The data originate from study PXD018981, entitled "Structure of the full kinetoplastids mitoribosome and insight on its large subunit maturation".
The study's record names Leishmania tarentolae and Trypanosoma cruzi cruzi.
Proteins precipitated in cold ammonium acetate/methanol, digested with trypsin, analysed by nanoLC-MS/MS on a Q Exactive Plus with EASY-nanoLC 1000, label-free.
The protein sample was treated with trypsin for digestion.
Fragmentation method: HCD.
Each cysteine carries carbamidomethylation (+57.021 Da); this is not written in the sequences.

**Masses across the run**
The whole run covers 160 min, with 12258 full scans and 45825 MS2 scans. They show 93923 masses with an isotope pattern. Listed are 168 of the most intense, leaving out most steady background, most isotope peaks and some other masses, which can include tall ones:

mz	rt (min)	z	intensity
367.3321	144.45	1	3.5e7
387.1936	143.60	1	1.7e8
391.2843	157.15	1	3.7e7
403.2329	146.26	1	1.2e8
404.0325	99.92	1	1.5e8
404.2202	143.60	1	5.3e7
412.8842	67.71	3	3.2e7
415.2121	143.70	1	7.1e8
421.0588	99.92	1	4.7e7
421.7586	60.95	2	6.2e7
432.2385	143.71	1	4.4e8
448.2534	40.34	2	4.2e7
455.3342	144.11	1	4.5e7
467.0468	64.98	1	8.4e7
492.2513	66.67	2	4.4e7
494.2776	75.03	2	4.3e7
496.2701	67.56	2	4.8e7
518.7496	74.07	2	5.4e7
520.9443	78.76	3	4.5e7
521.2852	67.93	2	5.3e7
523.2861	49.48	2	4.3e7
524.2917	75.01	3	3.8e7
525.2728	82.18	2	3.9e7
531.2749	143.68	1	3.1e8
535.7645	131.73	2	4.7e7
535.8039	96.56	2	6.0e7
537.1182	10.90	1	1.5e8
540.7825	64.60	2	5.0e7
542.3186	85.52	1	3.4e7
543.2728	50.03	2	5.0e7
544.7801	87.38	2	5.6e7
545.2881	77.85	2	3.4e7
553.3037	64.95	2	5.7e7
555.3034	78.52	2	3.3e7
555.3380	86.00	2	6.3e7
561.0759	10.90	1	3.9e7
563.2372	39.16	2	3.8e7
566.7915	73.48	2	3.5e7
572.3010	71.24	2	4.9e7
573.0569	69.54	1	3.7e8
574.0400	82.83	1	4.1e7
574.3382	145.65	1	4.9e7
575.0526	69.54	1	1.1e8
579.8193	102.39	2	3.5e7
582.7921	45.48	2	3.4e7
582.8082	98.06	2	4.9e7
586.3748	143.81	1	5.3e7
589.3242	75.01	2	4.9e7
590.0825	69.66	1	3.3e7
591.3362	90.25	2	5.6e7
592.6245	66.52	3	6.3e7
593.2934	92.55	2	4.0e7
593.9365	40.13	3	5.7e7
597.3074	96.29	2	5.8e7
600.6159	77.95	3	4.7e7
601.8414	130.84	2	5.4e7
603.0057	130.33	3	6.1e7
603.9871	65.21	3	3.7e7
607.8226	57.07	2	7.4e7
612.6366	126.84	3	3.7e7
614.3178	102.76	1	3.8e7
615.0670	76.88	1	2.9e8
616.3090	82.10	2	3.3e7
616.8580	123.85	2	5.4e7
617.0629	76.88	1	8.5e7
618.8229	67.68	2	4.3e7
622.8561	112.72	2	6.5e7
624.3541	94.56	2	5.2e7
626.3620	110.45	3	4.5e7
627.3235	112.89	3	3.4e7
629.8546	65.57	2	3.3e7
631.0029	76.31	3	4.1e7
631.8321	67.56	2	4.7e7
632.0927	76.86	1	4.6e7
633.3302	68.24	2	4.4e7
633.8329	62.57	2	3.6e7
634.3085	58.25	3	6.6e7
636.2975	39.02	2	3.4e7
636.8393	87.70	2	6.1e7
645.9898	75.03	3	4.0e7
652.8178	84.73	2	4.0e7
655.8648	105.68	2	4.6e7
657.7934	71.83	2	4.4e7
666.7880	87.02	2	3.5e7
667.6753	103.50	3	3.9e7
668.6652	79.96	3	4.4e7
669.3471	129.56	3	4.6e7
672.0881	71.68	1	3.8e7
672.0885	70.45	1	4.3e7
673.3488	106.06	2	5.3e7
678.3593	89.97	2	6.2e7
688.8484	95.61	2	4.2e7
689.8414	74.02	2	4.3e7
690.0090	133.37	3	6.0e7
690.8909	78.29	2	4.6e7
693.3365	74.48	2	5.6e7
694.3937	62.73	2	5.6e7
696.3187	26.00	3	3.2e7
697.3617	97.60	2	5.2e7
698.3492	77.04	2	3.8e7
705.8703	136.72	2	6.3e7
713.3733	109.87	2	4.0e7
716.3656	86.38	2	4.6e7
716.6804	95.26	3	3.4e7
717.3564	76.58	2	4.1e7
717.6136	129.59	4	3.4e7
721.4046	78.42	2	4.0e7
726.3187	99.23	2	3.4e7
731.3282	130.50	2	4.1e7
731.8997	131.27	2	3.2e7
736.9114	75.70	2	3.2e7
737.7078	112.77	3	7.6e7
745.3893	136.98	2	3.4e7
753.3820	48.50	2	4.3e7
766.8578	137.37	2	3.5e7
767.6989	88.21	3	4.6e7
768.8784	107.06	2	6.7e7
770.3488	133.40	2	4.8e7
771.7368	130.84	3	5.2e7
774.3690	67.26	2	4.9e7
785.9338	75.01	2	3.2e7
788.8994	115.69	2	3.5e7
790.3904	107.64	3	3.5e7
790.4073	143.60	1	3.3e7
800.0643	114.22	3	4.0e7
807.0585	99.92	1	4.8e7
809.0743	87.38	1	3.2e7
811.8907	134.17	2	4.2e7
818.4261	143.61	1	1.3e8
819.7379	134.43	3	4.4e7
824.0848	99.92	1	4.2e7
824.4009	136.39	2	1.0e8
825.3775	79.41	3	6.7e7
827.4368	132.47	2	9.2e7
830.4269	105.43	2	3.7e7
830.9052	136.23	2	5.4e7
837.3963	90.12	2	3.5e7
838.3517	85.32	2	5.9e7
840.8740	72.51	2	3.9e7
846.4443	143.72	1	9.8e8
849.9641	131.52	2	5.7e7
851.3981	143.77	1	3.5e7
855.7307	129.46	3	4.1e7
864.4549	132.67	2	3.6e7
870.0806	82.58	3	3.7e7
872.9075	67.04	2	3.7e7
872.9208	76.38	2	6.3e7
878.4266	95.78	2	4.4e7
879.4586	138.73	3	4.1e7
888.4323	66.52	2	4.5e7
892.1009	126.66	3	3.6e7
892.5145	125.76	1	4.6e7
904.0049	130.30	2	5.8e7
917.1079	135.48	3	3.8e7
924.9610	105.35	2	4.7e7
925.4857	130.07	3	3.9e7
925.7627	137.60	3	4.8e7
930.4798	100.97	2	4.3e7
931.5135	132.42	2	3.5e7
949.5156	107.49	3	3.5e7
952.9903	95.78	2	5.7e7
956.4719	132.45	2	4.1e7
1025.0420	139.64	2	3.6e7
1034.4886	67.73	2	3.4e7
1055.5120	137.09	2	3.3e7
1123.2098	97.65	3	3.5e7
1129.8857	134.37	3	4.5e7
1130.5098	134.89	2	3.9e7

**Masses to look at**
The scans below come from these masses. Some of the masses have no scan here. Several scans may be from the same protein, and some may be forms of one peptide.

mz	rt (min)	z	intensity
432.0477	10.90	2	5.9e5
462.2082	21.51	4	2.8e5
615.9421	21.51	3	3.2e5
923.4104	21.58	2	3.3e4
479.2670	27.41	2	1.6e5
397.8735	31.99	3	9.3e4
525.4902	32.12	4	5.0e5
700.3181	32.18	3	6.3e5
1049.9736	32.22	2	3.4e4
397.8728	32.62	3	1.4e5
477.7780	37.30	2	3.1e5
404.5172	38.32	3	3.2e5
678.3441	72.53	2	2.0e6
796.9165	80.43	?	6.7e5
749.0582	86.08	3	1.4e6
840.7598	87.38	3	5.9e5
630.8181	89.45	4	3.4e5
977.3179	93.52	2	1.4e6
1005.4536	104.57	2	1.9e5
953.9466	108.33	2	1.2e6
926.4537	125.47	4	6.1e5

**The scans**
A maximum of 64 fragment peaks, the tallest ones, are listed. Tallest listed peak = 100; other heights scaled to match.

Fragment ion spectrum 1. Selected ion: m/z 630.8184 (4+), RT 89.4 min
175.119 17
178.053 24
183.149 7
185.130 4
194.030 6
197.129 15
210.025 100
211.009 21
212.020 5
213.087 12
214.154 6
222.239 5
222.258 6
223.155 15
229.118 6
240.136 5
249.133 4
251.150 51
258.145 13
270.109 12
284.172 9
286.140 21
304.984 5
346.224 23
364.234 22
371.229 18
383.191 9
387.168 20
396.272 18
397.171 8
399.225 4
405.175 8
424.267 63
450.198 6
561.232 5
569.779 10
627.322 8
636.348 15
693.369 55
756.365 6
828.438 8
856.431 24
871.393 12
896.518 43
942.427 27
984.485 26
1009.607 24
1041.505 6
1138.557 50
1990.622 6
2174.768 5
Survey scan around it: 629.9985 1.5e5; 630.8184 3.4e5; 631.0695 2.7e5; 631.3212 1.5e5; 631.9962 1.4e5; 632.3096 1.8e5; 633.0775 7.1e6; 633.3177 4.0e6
Explained peaks: 270.109 (internal PDG); 284.172 (y2); 286.140 (internal LN(+0.98)G); 383.191 (internal N(+0.98)GIP); 396.272 (a4); 399.225 (internal LN(+0.98)GI); 424.267 (b4); 561.232 (internal PDGYQ); 569.779 (y11^2+); 627.322 (y6); 636.348 (b6); 693.369 (b7); 756.365 (y7); 828.438 (a8); 856.431 (b8); 871.393 (y8); 942.427 (y9); 984.485 (b9); 1041.505 (y10); 1138.557 (y11)
Possible sequences: {"RAPVPDGYQLN(+0.98)GIPVADEGSAQHK": "90%"}
Protein: CCHC-type domain-containing protein (LtaPh_3328900, A0A640KSM6)

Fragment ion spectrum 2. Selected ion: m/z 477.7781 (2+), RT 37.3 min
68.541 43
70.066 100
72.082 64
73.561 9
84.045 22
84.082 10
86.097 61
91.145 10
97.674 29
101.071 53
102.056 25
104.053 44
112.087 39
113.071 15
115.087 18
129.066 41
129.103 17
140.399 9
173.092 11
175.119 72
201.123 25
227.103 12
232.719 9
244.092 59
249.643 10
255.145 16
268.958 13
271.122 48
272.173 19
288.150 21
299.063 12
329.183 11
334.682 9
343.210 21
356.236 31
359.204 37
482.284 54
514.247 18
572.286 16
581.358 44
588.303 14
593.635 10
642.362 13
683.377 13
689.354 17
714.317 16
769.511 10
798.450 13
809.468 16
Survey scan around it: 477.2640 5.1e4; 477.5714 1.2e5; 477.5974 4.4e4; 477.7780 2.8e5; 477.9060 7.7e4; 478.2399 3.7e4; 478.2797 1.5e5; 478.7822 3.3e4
Explained peaks: 70.066 (immonium P); 72.082 (immonium V); 86.097 (immonium L/I); 101.071 (a2); 112.087 (immonium R-17); 129.066 (b2); 175.119 (y1); 244.092 (b3); 255.145 (y2-17); 272.173 (y2); 343.210 (y3); 356.236 (y6^2+); 482.284 (y4-17); 581.358 (y5-17); 809.468 (y7-17)
Possible sequences: {"GADLVRAPR": "75%", "something unlisted": "25%"}
Protein: CCHC-type domain-containing protein (LtaPh_3328900, A0A640KSM6), if the peptide is right

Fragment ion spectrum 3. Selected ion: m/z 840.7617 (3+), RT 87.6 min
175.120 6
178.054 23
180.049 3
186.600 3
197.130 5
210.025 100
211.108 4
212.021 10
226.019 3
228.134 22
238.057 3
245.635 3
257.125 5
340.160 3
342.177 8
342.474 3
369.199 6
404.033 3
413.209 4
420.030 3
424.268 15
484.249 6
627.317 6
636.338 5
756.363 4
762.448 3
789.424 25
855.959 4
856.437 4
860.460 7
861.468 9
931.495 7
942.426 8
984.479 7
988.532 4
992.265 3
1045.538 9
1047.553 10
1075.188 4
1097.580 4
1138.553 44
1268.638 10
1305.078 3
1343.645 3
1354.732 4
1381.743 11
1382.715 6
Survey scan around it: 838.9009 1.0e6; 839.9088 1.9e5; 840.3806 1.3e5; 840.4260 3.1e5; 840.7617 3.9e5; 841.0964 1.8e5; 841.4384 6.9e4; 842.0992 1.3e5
Explained peaks: 424.268 (b4); 627.317 (y6); 636.338 (b6); 756.363 (y7); 789.424 (b15^2+); 856.437 (b8); 942.426 (y9); 984.479 (b9); 1045.538 (b21-18^2+); 1097.580 (b10); 1138.553 (y11); 1268.638 (b12); 1381.743 (b13)
Possible sequences: {"RAPVPDGYQLNGIPVADEGSAQHK as its M+1 isotope": "90%"}
Protein: CCHC-type domain-containing protein (LtaPh_3328900, A0A640KSM6)

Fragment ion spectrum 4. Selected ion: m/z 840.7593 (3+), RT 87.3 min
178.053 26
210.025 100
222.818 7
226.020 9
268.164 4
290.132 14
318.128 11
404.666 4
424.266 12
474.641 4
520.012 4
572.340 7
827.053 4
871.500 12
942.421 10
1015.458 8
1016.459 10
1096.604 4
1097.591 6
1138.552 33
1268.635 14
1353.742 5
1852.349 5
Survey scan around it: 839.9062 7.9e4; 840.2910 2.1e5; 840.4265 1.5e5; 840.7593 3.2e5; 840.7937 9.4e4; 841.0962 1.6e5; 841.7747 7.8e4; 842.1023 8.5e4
Explained peaks: 268.164 (internal APV); 424.266 (b4); 942.421 (y9); 1097.591 (b10); 1138.552 (y11); 1268.635 (b12)
Possible sequences: {"RAPVPDGYQLNGIPVADEGSAQHK as its M+1 isotope": "60%", "something unlisted": "40%"}
Protein: CCHC-type domain-containing protein (LtaPh_3328900, A0A640KSM6), if the peptide is right

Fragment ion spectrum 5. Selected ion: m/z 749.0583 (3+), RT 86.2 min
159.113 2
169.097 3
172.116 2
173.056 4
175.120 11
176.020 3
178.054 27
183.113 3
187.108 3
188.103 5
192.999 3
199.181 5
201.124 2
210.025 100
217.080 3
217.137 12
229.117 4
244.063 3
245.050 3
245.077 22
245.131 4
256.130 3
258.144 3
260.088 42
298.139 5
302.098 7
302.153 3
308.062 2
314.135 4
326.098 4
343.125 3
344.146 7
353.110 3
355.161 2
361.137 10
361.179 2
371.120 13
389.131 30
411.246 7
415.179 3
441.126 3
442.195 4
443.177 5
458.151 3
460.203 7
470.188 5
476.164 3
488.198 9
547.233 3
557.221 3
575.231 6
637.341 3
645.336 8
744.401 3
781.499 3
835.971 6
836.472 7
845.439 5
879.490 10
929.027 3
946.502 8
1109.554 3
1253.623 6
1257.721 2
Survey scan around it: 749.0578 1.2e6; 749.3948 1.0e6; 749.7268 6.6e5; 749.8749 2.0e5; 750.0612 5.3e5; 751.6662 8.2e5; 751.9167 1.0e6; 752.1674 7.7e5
Explained peaks: 175.120 (y1); 256.130 (internal SPA); 260.088 (b3); 302.098 (internal GDE); 344.146 (internal DEV); 361.137 (a4); 371.120 (b4-18); 389.131 (b4); 411.246 (y3); 460.203 (a5); 470.188 (b5-18); 488.198 (b5); 547.233 (a6); 557.221 (b6-18); 575.231 (b6); 637.341 (y5); 835.971 (y15^2+); 836.472 (y15^2+ isotope); 879.490 (y16^2+); 929.027 (y17^2+)
Possible sequences: {"SGDEVSPAVEPLRGTLPEHVR": "90%"}
Protein: CCHC-type domain-containing protein (LtaPh_3328900, A0A640KSM6)

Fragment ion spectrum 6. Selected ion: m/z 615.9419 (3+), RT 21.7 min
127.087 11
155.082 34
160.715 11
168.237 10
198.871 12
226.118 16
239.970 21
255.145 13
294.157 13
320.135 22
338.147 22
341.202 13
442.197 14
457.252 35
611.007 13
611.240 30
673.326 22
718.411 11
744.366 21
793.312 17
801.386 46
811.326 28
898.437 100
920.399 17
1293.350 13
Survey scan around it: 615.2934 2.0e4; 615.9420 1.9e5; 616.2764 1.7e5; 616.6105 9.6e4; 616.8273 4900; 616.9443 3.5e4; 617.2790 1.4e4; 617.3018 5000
Explained peaks: 127.087 (internal PG-28); 155.082 (internal PG); 226.118 (internal QP); 255.145 (y2-17); 320.135 (b3-18); 338.147 (b3); 442.197 (internal PGATD); 457.252 (y4); 673.326 (y6); 744.366 (y7); 793.312 (b8-18); 801.386 (y8); 811.326 (b8); 898.437 (y9)
Possible sequences: {"EAHSEEGAHPGATDGQPR": "90%"}
Protein: CCHC-type domain-containing protein (LtaPh_3328900, A0A640KSM6)

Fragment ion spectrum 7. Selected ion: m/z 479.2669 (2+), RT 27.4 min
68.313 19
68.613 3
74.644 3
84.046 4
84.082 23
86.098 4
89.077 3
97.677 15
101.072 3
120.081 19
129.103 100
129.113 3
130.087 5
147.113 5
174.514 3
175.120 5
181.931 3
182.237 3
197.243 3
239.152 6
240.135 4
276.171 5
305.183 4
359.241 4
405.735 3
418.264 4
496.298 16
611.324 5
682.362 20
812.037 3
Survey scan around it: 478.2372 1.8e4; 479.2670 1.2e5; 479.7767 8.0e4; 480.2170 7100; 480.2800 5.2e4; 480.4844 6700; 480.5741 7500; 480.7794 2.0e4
Explained peaks: 84.082 (immonium K-17); 86.098 (immonium L/I); 120.081 (immonium F); 129.113 (immonium R); 175.120 (y1); 240.135 (y4-17^2+); 276.171 (b2); 359.241 (y3); 405.735 (y7^2+); 496.298 (y4); 611.324 (y5); 682.362 (y6)
Possible sequences: {"FKADHALR": "98%"}
Protein: CCHC-type domain-containing protein (LtaPh_3328900, A0A640KSM6)

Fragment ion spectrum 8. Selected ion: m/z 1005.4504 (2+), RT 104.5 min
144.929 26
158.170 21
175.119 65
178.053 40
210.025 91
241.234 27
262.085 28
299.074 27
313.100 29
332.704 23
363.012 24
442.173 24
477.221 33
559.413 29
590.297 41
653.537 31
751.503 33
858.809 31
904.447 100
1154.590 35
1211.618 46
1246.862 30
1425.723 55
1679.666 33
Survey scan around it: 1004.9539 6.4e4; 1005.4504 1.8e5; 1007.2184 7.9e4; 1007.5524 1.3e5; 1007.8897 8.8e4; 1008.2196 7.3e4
Explained peaks: 175.119 (y1); 262.085 (b2); 477.221 (y4); 590.297 (y5); 904.447 (y7); 1154.590 (y9); 1211.618 (y10)
Possible sequences: {"CTYCGGVGHIWQLCAAR as its M+1 isotope": "90%"}
Protein: CCHC-type domain-containing protein (LtaPh_3328900, A0A640KSM6)

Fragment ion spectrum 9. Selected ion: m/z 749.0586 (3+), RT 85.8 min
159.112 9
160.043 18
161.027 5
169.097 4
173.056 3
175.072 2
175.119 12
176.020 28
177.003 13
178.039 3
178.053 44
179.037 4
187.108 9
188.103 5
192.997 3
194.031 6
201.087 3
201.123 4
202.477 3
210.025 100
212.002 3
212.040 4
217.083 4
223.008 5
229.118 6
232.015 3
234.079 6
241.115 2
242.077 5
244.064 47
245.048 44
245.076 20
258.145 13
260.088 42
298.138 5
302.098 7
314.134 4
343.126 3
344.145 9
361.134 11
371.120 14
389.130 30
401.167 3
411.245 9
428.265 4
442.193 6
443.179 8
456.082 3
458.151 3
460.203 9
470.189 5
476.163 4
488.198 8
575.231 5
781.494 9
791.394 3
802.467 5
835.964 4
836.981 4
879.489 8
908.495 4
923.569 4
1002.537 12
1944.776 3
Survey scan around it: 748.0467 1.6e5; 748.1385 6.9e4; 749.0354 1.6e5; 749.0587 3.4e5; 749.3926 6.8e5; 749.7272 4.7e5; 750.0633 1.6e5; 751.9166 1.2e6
Same precursor as scan 5 and at about the same time. The peaks in common include scan 5's b3, b4, b5, b6, y1, y3, y15^2+ and y16^2+.
Explained peaks: 175.119 (y1); 242.077 (b3-18); 260.088 (b3); 302.098 (internal GDE); 344.145 (internal DEV); 361.134 (a4); 371.120 (b4-18); 389.130 (b4); 401.167 (internal GDEV); 411.245 (y3); 460.203 (a5); 470.189 (b5-18); 488.198 (b5); 575.231 (b6); 835.964 (y15^2+); 879.489 (y16^2+); 908.495 (y8)
Possible sequences: {"SGDEVSPAVEPLRGTLPEHVR": "90%"}
Protein: CCHC-type domain-containing protein (LtaPh_3328900, A0A640KSM6)

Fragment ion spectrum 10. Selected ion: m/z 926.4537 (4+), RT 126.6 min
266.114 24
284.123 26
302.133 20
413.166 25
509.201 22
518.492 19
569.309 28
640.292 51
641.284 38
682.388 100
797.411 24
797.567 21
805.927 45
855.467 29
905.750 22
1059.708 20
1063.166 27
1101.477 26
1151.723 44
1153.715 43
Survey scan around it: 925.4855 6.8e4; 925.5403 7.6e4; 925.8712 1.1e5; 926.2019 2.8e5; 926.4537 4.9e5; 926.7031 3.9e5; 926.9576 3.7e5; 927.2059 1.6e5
Explained peaks: no assignments
Possible sequences: unassigned

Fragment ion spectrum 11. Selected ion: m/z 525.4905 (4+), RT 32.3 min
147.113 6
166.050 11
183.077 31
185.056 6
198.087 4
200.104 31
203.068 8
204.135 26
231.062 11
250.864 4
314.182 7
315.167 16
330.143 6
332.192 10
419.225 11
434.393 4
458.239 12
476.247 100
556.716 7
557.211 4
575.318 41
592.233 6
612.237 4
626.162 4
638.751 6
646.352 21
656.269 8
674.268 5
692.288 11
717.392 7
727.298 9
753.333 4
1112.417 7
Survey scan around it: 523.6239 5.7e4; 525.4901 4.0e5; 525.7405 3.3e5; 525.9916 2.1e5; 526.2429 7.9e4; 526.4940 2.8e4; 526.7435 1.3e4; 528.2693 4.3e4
Explained peaks: 147.113 (y1); 183.077 (b2-17); 200.104 (b2); 203.068 (internal DD-28); 204.135 (y2); 231.062 (internal DD); 314.182 (y3-18); 315.167 (y3-17); 330.143 (internal GSQG); 332.192 (y3); 419.225 (y4); 458.239 (y5-18); 476.247 (y5); 575.318 (y6); 646.352 (y7); 656.269 (b12^2+); 717.392 (y8); 727.298 (b14^2+)
Possible sequences: {"AQDDESEARHGDAAAVGSQGK": "99%"}
Protein: CCHC-type domain-containing protein (LtaPh_3328900, A0A640KSM6)

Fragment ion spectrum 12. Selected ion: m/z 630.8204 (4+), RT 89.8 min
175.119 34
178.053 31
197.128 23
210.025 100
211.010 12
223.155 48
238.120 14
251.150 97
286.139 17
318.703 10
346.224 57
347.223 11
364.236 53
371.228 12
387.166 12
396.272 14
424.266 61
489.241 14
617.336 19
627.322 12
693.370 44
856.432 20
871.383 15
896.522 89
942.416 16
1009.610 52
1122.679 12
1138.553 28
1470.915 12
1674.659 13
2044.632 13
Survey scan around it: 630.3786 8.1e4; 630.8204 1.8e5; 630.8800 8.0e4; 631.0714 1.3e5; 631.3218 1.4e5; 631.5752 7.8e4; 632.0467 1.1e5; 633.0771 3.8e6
Same precursor as scan 1 and at about the same time. Shared peaks include scan 1's b4, b7, b8, y6, y8, y9 and y11.
Explained peaks: 286.139 (internal LN(+0.98)G); 396.272 (a4); 424.266 (b4); 627.322 (y6); 693.370 (b7); 856.432 (b8); 871.383 (y8); 942.416 (y9); 1138.553 (y11)
Possible sequences: {"RAPVPDGYQLN(+0.98)GIPVADEGSAQHK": "50%", "RAPVPDGYQLNGIPVADEGSAQHK as its M+1 isotope": "35%"}
Protein: CCHC-type domain-containing protein (LtaPh_3328900, A0A640KSM6)

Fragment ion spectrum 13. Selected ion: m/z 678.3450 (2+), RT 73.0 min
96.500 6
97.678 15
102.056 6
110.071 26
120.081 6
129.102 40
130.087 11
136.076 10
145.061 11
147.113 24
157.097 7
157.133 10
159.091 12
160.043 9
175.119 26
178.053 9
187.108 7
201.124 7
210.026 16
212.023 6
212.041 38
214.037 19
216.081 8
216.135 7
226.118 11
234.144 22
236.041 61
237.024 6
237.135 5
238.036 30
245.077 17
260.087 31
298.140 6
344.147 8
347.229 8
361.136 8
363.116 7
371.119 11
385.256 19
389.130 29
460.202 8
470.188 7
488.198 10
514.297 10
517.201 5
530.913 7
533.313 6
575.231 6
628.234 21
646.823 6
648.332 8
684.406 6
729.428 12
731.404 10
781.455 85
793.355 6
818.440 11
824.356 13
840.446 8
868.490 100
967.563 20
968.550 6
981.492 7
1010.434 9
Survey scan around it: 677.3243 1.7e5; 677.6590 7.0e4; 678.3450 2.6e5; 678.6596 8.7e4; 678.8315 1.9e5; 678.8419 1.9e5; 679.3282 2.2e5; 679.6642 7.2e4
Against scan 5, the neutral mass is about 889.48 Da lighter. Recurring here: scan 5's b3, b4, b5, b6 and y1.
Explained peaks: 102.056 (immonium E); 145.061 (b2); 175.119 (y1); 260.087 (b3); 344.147 (internal DEV); 361.136 (a4); 371.119 (b4-18); 385.256 (y3); 389.130 (b4); 460.202 (a5); 470.188 (b5-18); 488.198 (b5); 514.297 (y4); 575.231 (b6); 684.406 (y6); 781.455 (y7); 868.490 (y8); 967.563 (y9)
Possible sequences: {"SGDEVSPAVEPLR": "99%"}
Protein: CCHC-type domain-containing protein (LtaPh_3328900, A0A640KSM6)
Probably co-isolated: CMAHQPVWLSK, charge 2, m/z 678.83; its peaks: 147.113 (y1); 234.144 (y2); 347.229 (y3); 363.116 (b3); 628.234 (b5); 729.428 (y6); 824.356 (b7); 1010.434 (b8)

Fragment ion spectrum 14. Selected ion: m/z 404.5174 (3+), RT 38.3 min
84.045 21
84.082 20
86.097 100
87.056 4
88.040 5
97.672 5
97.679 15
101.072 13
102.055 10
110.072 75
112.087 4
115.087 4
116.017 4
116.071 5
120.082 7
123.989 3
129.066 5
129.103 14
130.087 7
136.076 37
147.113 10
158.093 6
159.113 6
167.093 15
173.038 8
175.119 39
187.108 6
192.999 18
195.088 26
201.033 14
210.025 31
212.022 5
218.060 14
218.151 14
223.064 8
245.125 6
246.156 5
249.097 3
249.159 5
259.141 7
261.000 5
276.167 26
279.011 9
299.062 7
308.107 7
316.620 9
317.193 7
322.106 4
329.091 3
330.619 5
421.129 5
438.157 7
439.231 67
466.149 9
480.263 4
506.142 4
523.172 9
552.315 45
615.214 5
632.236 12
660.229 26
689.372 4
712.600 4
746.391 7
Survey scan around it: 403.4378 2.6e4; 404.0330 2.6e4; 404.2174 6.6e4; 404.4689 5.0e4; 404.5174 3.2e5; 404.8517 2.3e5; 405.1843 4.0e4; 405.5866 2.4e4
Explained peaks: 86.097 (immonium L/I); 110.072 (immonium H); 112.087 (immonium R-17); 136.076 (immonium Y); 158.093 (y1-17); 167.093 (internal HG-28); 175.119 (y1); 195.088 (internal HG); 218.060 (b2); 249.097 (internal Q(-17.03)H); 259.141 (y2-17); 276.167 (y2); 322.106 (b6-17^2+); 329.091 (b3); 330.619 (b6^2+); 438.157 (a4); 439.231 (y3); 466.149 (b4); 506.142 (b5-17); 523.172 (b5); 552.315 (y4); 632.236 (a6); 660.229 (b6); 689.372 (y5); 746.391 (y6)
Possible sequences: {"CGQ(-17.03)HGHLYTR": "75%", "something unlisted": "25%"}
Protein: CCHC-type domain-containing protein (LtaPh_3328900, A0A640KSM6), if the peptide is right

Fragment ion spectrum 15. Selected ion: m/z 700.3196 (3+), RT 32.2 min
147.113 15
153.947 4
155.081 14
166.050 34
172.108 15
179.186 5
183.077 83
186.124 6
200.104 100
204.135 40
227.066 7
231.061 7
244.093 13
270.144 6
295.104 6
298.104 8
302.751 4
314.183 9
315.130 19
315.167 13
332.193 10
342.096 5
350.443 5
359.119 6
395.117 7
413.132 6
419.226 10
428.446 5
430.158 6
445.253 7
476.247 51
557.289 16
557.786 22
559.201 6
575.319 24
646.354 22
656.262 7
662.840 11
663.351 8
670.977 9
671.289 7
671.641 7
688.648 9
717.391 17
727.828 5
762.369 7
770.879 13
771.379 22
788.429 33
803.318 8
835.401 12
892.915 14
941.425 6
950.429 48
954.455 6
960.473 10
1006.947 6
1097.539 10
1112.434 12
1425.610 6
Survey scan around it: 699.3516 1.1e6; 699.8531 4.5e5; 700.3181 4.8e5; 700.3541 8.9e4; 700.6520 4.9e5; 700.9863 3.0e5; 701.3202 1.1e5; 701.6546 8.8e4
Same neutral mass as scan 11, in a different charge state and at about the same time. Shared peaks include scan 11's y1, y2, y3, y4, y5, y6, y7 and y8.
Explained peaks: 147.113 (y1); 172.108 (a2); 183.077 (b2-17); 186.124 (y2-18); 200.104 (b2); 204.135 (y2); 231.061 (internal DD); 244.093 (internal QD); 298.104 (b3-17); 314.183 (y3-18); 315.130 (b3); 315.167 (y3-17); 332.193 (y3); 359.119 (internal QDD); 413.132 (b4-17); 419.226 (y4); 430.158 (b4); 476.247 (y5); 559.201 (b5); 575.319 (y6); 646.354 (y7); 656.262 (b12^2+); 662.840 (y14^2+); 717.391 (y8); 762.369 (y16-17^2+); 770.879 (y16^2+); 771.379 (y16^2+ isotope); 788.429 (y9); 835.401 (y17^2+); 892.915 (y18^2+); 941.425 (y19-18^2+); 950.429 (y19^2+); 960.473 (y11); 1097.539 (y12)
Possible sequences: {"AQDDESEARHGDAAAVGSQGK": "99%"}
Protein: CCHC-type domain-containing protein (LtaPh_3328900, A0A640KSM6)

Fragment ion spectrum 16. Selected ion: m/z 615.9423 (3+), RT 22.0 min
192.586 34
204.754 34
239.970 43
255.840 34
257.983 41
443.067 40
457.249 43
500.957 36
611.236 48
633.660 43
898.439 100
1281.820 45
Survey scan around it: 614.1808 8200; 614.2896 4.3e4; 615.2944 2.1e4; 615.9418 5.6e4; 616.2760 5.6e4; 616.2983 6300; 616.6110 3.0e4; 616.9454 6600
Explained peaks: 457.249 (y4); 898.439 (y9)
Possible sequences: {"EAHSEEGAHPGATDGQPR": "60%", "something unlisted": "40%"}
Protein: CCHC-type domain-containing protein (LtaPh_3328900, A0A640KSM6), if the peptide is right

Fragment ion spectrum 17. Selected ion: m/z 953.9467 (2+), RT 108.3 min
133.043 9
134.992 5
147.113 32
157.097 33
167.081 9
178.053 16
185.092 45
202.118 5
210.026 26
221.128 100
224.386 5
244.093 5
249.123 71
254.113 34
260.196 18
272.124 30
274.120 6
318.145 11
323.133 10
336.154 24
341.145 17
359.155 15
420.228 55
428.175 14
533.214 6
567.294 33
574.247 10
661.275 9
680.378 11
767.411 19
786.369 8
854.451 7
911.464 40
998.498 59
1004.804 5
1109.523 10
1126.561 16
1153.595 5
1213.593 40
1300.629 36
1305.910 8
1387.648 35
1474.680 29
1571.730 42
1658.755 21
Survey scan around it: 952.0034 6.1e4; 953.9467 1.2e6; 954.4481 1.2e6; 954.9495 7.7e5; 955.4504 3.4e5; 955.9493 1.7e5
Explained peaks: 133.043 (immonium C(cam)); 147.113 (y1); 157.097 (internal SP-28); 167.081 (internal SP-18); 185.092 (internal SP); 221.128 (a2); 249.123 (b2); 254.113 (internal SPS-18); 260.196 (y2); 272.124 (internal SPS); 274.120 (internal CI); 318.145 (b3-18); 336.154 (b3); 359.155 (internal SPSS); 420.228 (y3); 567.294 (y4); 574.247 (internal PSSSSQ); 680.378 (y5); 767.411 (y6); 786.369 (y15^2+); 854.451 (y7); 911.464 (y8); 998.498 (y9); 1109.523 (y10-17); 1126.561 (y10); 1213.593 (y11); 1300.629 (y12); 1387.648 (y13); 1474.680 (y14); 1571.730 (y15); 1658.755 (y16)
Possible sequences: {"TFSPSSSSQSGSSLFCIK": "99%"}
Protein: CCHC-type domain-containing protein (LtaPh_3328900, A0A640KSM6)

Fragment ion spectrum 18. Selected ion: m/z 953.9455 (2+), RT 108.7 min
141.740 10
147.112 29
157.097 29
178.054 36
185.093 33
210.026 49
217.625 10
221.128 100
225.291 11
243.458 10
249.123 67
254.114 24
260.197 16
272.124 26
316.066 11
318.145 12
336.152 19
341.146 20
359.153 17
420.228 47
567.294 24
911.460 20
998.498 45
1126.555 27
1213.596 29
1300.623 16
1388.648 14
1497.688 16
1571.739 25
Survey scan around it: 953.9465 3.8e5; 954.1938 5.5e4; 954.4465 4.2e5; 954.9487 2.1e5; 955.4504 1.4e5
Same precursor as scan 17 and at about the same time. Recurring here: that scan's y3, y4, y8, y9, y10, y11, y12 and y15.
Explained peaks: 147.112 (y1); 157.097 (internal SP-28); 185.093 (internal SP); 221.128 (a2); 249.123 (b2); 254.114 (internal SPS-18); 260.197 (y2); 272.124 (internal SPS); 318.145 (b3-18); 336.152 (b3); 420.228 (y3); 567.294 (y4); 911.460 (y8); 998.498 (y9); 1126.555 (y10); 1213.596 (y11); 1300.623 (y12); 1571.739 (y15)
Possible sequences: {"TFSPSSSSQSGSSLFCIK": "99%"}
Protein: CCHC-type domain-containing protein (LtaPh_3328900, A0A640KSM6)

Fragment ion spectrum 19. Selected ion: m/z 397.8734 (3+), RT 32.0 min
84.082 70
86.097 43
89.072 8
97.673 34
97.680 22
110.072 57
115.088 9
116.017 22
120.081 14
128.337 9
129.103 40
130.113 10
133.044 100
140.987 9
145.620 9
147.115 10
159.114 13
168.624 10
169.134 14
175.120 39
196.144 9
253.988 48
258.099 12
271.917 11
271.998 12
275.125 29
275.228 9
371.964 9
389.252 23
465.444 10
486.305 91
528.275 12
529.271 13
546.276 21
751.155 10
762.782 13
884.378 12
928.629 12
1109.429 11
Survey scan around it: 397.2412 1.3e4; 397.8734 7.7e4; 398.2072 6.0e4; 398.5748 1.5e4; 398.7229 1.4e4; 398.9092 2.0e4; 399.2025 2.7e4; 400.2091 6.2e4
Explained peaks: 86.097 (immonium L/I); 110.072 (immonium H); 133.044 (immonium C(cam)); 175.120 (y1); 275.125 (b2); 389.252 (y3); 486.305 (y4); 528.275 (b5-18); 546.276 (b5)
Possible sequences: {"HHVTACPTLR": "99%"}
Protein: CCHC-type domain-containing protein (LtaPh_3328900, A0A640KSM6)

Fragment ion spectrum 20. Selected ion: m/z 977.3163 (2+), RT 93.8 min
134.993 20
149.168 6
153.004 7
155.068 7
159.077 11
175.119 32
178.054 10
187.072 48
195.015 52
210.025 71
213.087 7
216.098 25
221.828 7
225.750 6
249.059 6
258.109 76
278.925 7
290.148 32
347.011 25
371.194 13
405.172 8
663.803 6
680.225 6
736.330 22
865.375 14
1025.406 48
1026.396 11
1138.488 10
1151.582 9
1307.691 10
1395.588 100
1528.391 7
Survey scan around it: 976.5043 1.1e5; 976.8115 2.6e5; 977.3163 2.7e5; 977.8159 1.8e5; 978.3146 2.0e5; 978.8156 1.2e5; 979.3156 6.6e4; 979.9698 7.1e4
Explained peaks: no assignments
Possible sequences: unassigned

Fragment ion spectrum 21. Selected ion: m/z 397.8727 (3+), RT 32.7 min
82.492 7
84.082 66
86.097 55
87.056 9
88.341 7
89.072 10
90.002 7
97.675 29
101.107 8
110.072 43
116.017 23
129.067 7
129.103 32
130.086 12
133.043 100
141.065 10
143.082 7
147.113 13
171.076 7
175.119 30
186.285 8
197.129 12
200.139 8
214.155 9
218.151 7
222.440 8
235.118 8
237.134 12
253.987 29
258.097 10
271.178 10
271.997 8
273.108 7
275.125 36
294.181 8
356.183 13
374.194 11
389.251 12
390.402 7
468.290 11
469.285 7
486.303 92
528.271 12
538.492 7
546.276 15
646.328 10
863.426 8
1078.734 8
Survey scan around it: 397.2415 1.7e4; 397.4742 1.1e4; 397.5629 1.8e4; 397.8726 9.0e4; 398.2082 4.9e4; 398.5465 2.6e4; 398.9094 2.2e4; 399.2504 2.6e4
Same precursor as scan 19. Shared peaks include scan 19's b2, b5, y1, y3 and y4.
Explained peaks: 86.097 (immonium L/I); 110.072 (immonium H); 133.043 (immonium C(cam)); 175.119 (y1); 237.134 (internal HV); 271.178 (y2-17); 275.125 (b2); 356.183 (b3-18); 374.194 (b3); 389.251 (y3); 468.290 (y4-18); 486.303 (y4); 528.271 (b5-18); 546.276 (b5); 646.328 (y5)
Possible sequences: {"HHVTACPTLR": "99%"}
Protein: CCHC-type domain-containing protein (LtaPh_3328900, A0A640KSM6)

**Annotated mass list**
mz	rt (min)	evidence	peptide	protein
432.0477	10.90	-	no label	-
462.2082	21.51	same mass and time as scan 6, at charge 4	EAHSEEGAHPGATDGQPR	CCHC-type domain-containing protein (A0A640KSM6)
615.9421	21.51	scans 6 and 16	EAHSEEGAHPGATDGQPR	CCHC-type domain-containing protein (A0A640KSM6)
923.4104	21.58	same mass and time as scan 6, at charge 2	EAHSEEGAHPGATDGQPR	CCHC-type domain-containing protein (A0A640KSM6)
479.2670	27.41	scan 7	FKADHALR	CCHC-type domain-containing protein (A0A640KSM6)
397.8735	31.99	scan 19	HHVTACPTLR	CCHC-type domain-containing protein (A0A640KSM6)
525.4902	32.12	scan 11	AQDDESEARHGDAAAVGSQGK	CCHC-type domain-containing protein (A0A640KSM6)
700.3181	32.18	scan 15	AQDDESEARHGDAAAVGSQGK	CCHC-type domain-containing protein (A0A640KSM6)
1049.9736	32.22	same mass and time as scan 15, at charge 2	AQDDESEARHGDAAAVGSQGK	CCHC-type domain-containing protein (A0A640KSM6)
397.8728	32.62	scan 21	HHVTACPTLR	CCHC-type domain-containing protein (A0A640KSM6)
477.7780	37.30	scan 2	GADLVRAPR (uncertain)	CCHC-type domain-containing protein (A0A640KSM6), if the peptide is right
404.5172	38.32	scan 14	CGQ(-17.03)HGHLYTR (uncertain)	CCHC-type domain-containing protein (A0A640KSM6), if the peptide is right
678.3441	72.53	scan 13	SGDEVSPAVEPLR	CCHC-type domain-containing protein (A0A640KSM6)
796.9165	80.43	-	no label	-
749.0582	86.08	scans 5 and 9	SGDEVSPAVEPLRGTLPEHVR	CCHC-type domain-containing protein (A0A640KSM6)
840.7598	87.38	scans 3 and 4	RAPVPDGYQLNGIPVADEGSAQHK as its M+1 isotope	CCHC-type domain-containing protein (A0A640KSM6)
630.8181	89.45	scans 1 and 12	RAPVPDGYQLN(+0.98)GIPVADEGSAQHK	CCHC-type domain-containing protein (A0A640KSM6)
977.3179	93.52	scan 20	no label	-
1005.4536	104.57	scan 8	CTYCGGVGHIWQLCAAR as its M+1 isotope	CCHC-type domain-containing protein (A0A640KSM6)
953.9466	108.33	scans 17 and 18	TFSPSSSSQSGSSLFCIK	CCHC-type domain-containing protein (A0A640KSM6)
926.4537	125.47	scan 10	no label	-

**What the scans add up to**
- Scans 1, 3, 5, 6, 7, 8, 9, 11, 12, 13, 15, 17, 18, 19 and 21: 9 peptides of CCHC-type domain-containing protein (LtaPh_3328900, A0A640KSM6). These scans cover residues 853-873, 890-906, 1023-1030, 1052-1100, 1144-1167 and 1178-1195 of its 1224 residues. Scans 2, 4, 14 and 16 may belong here too.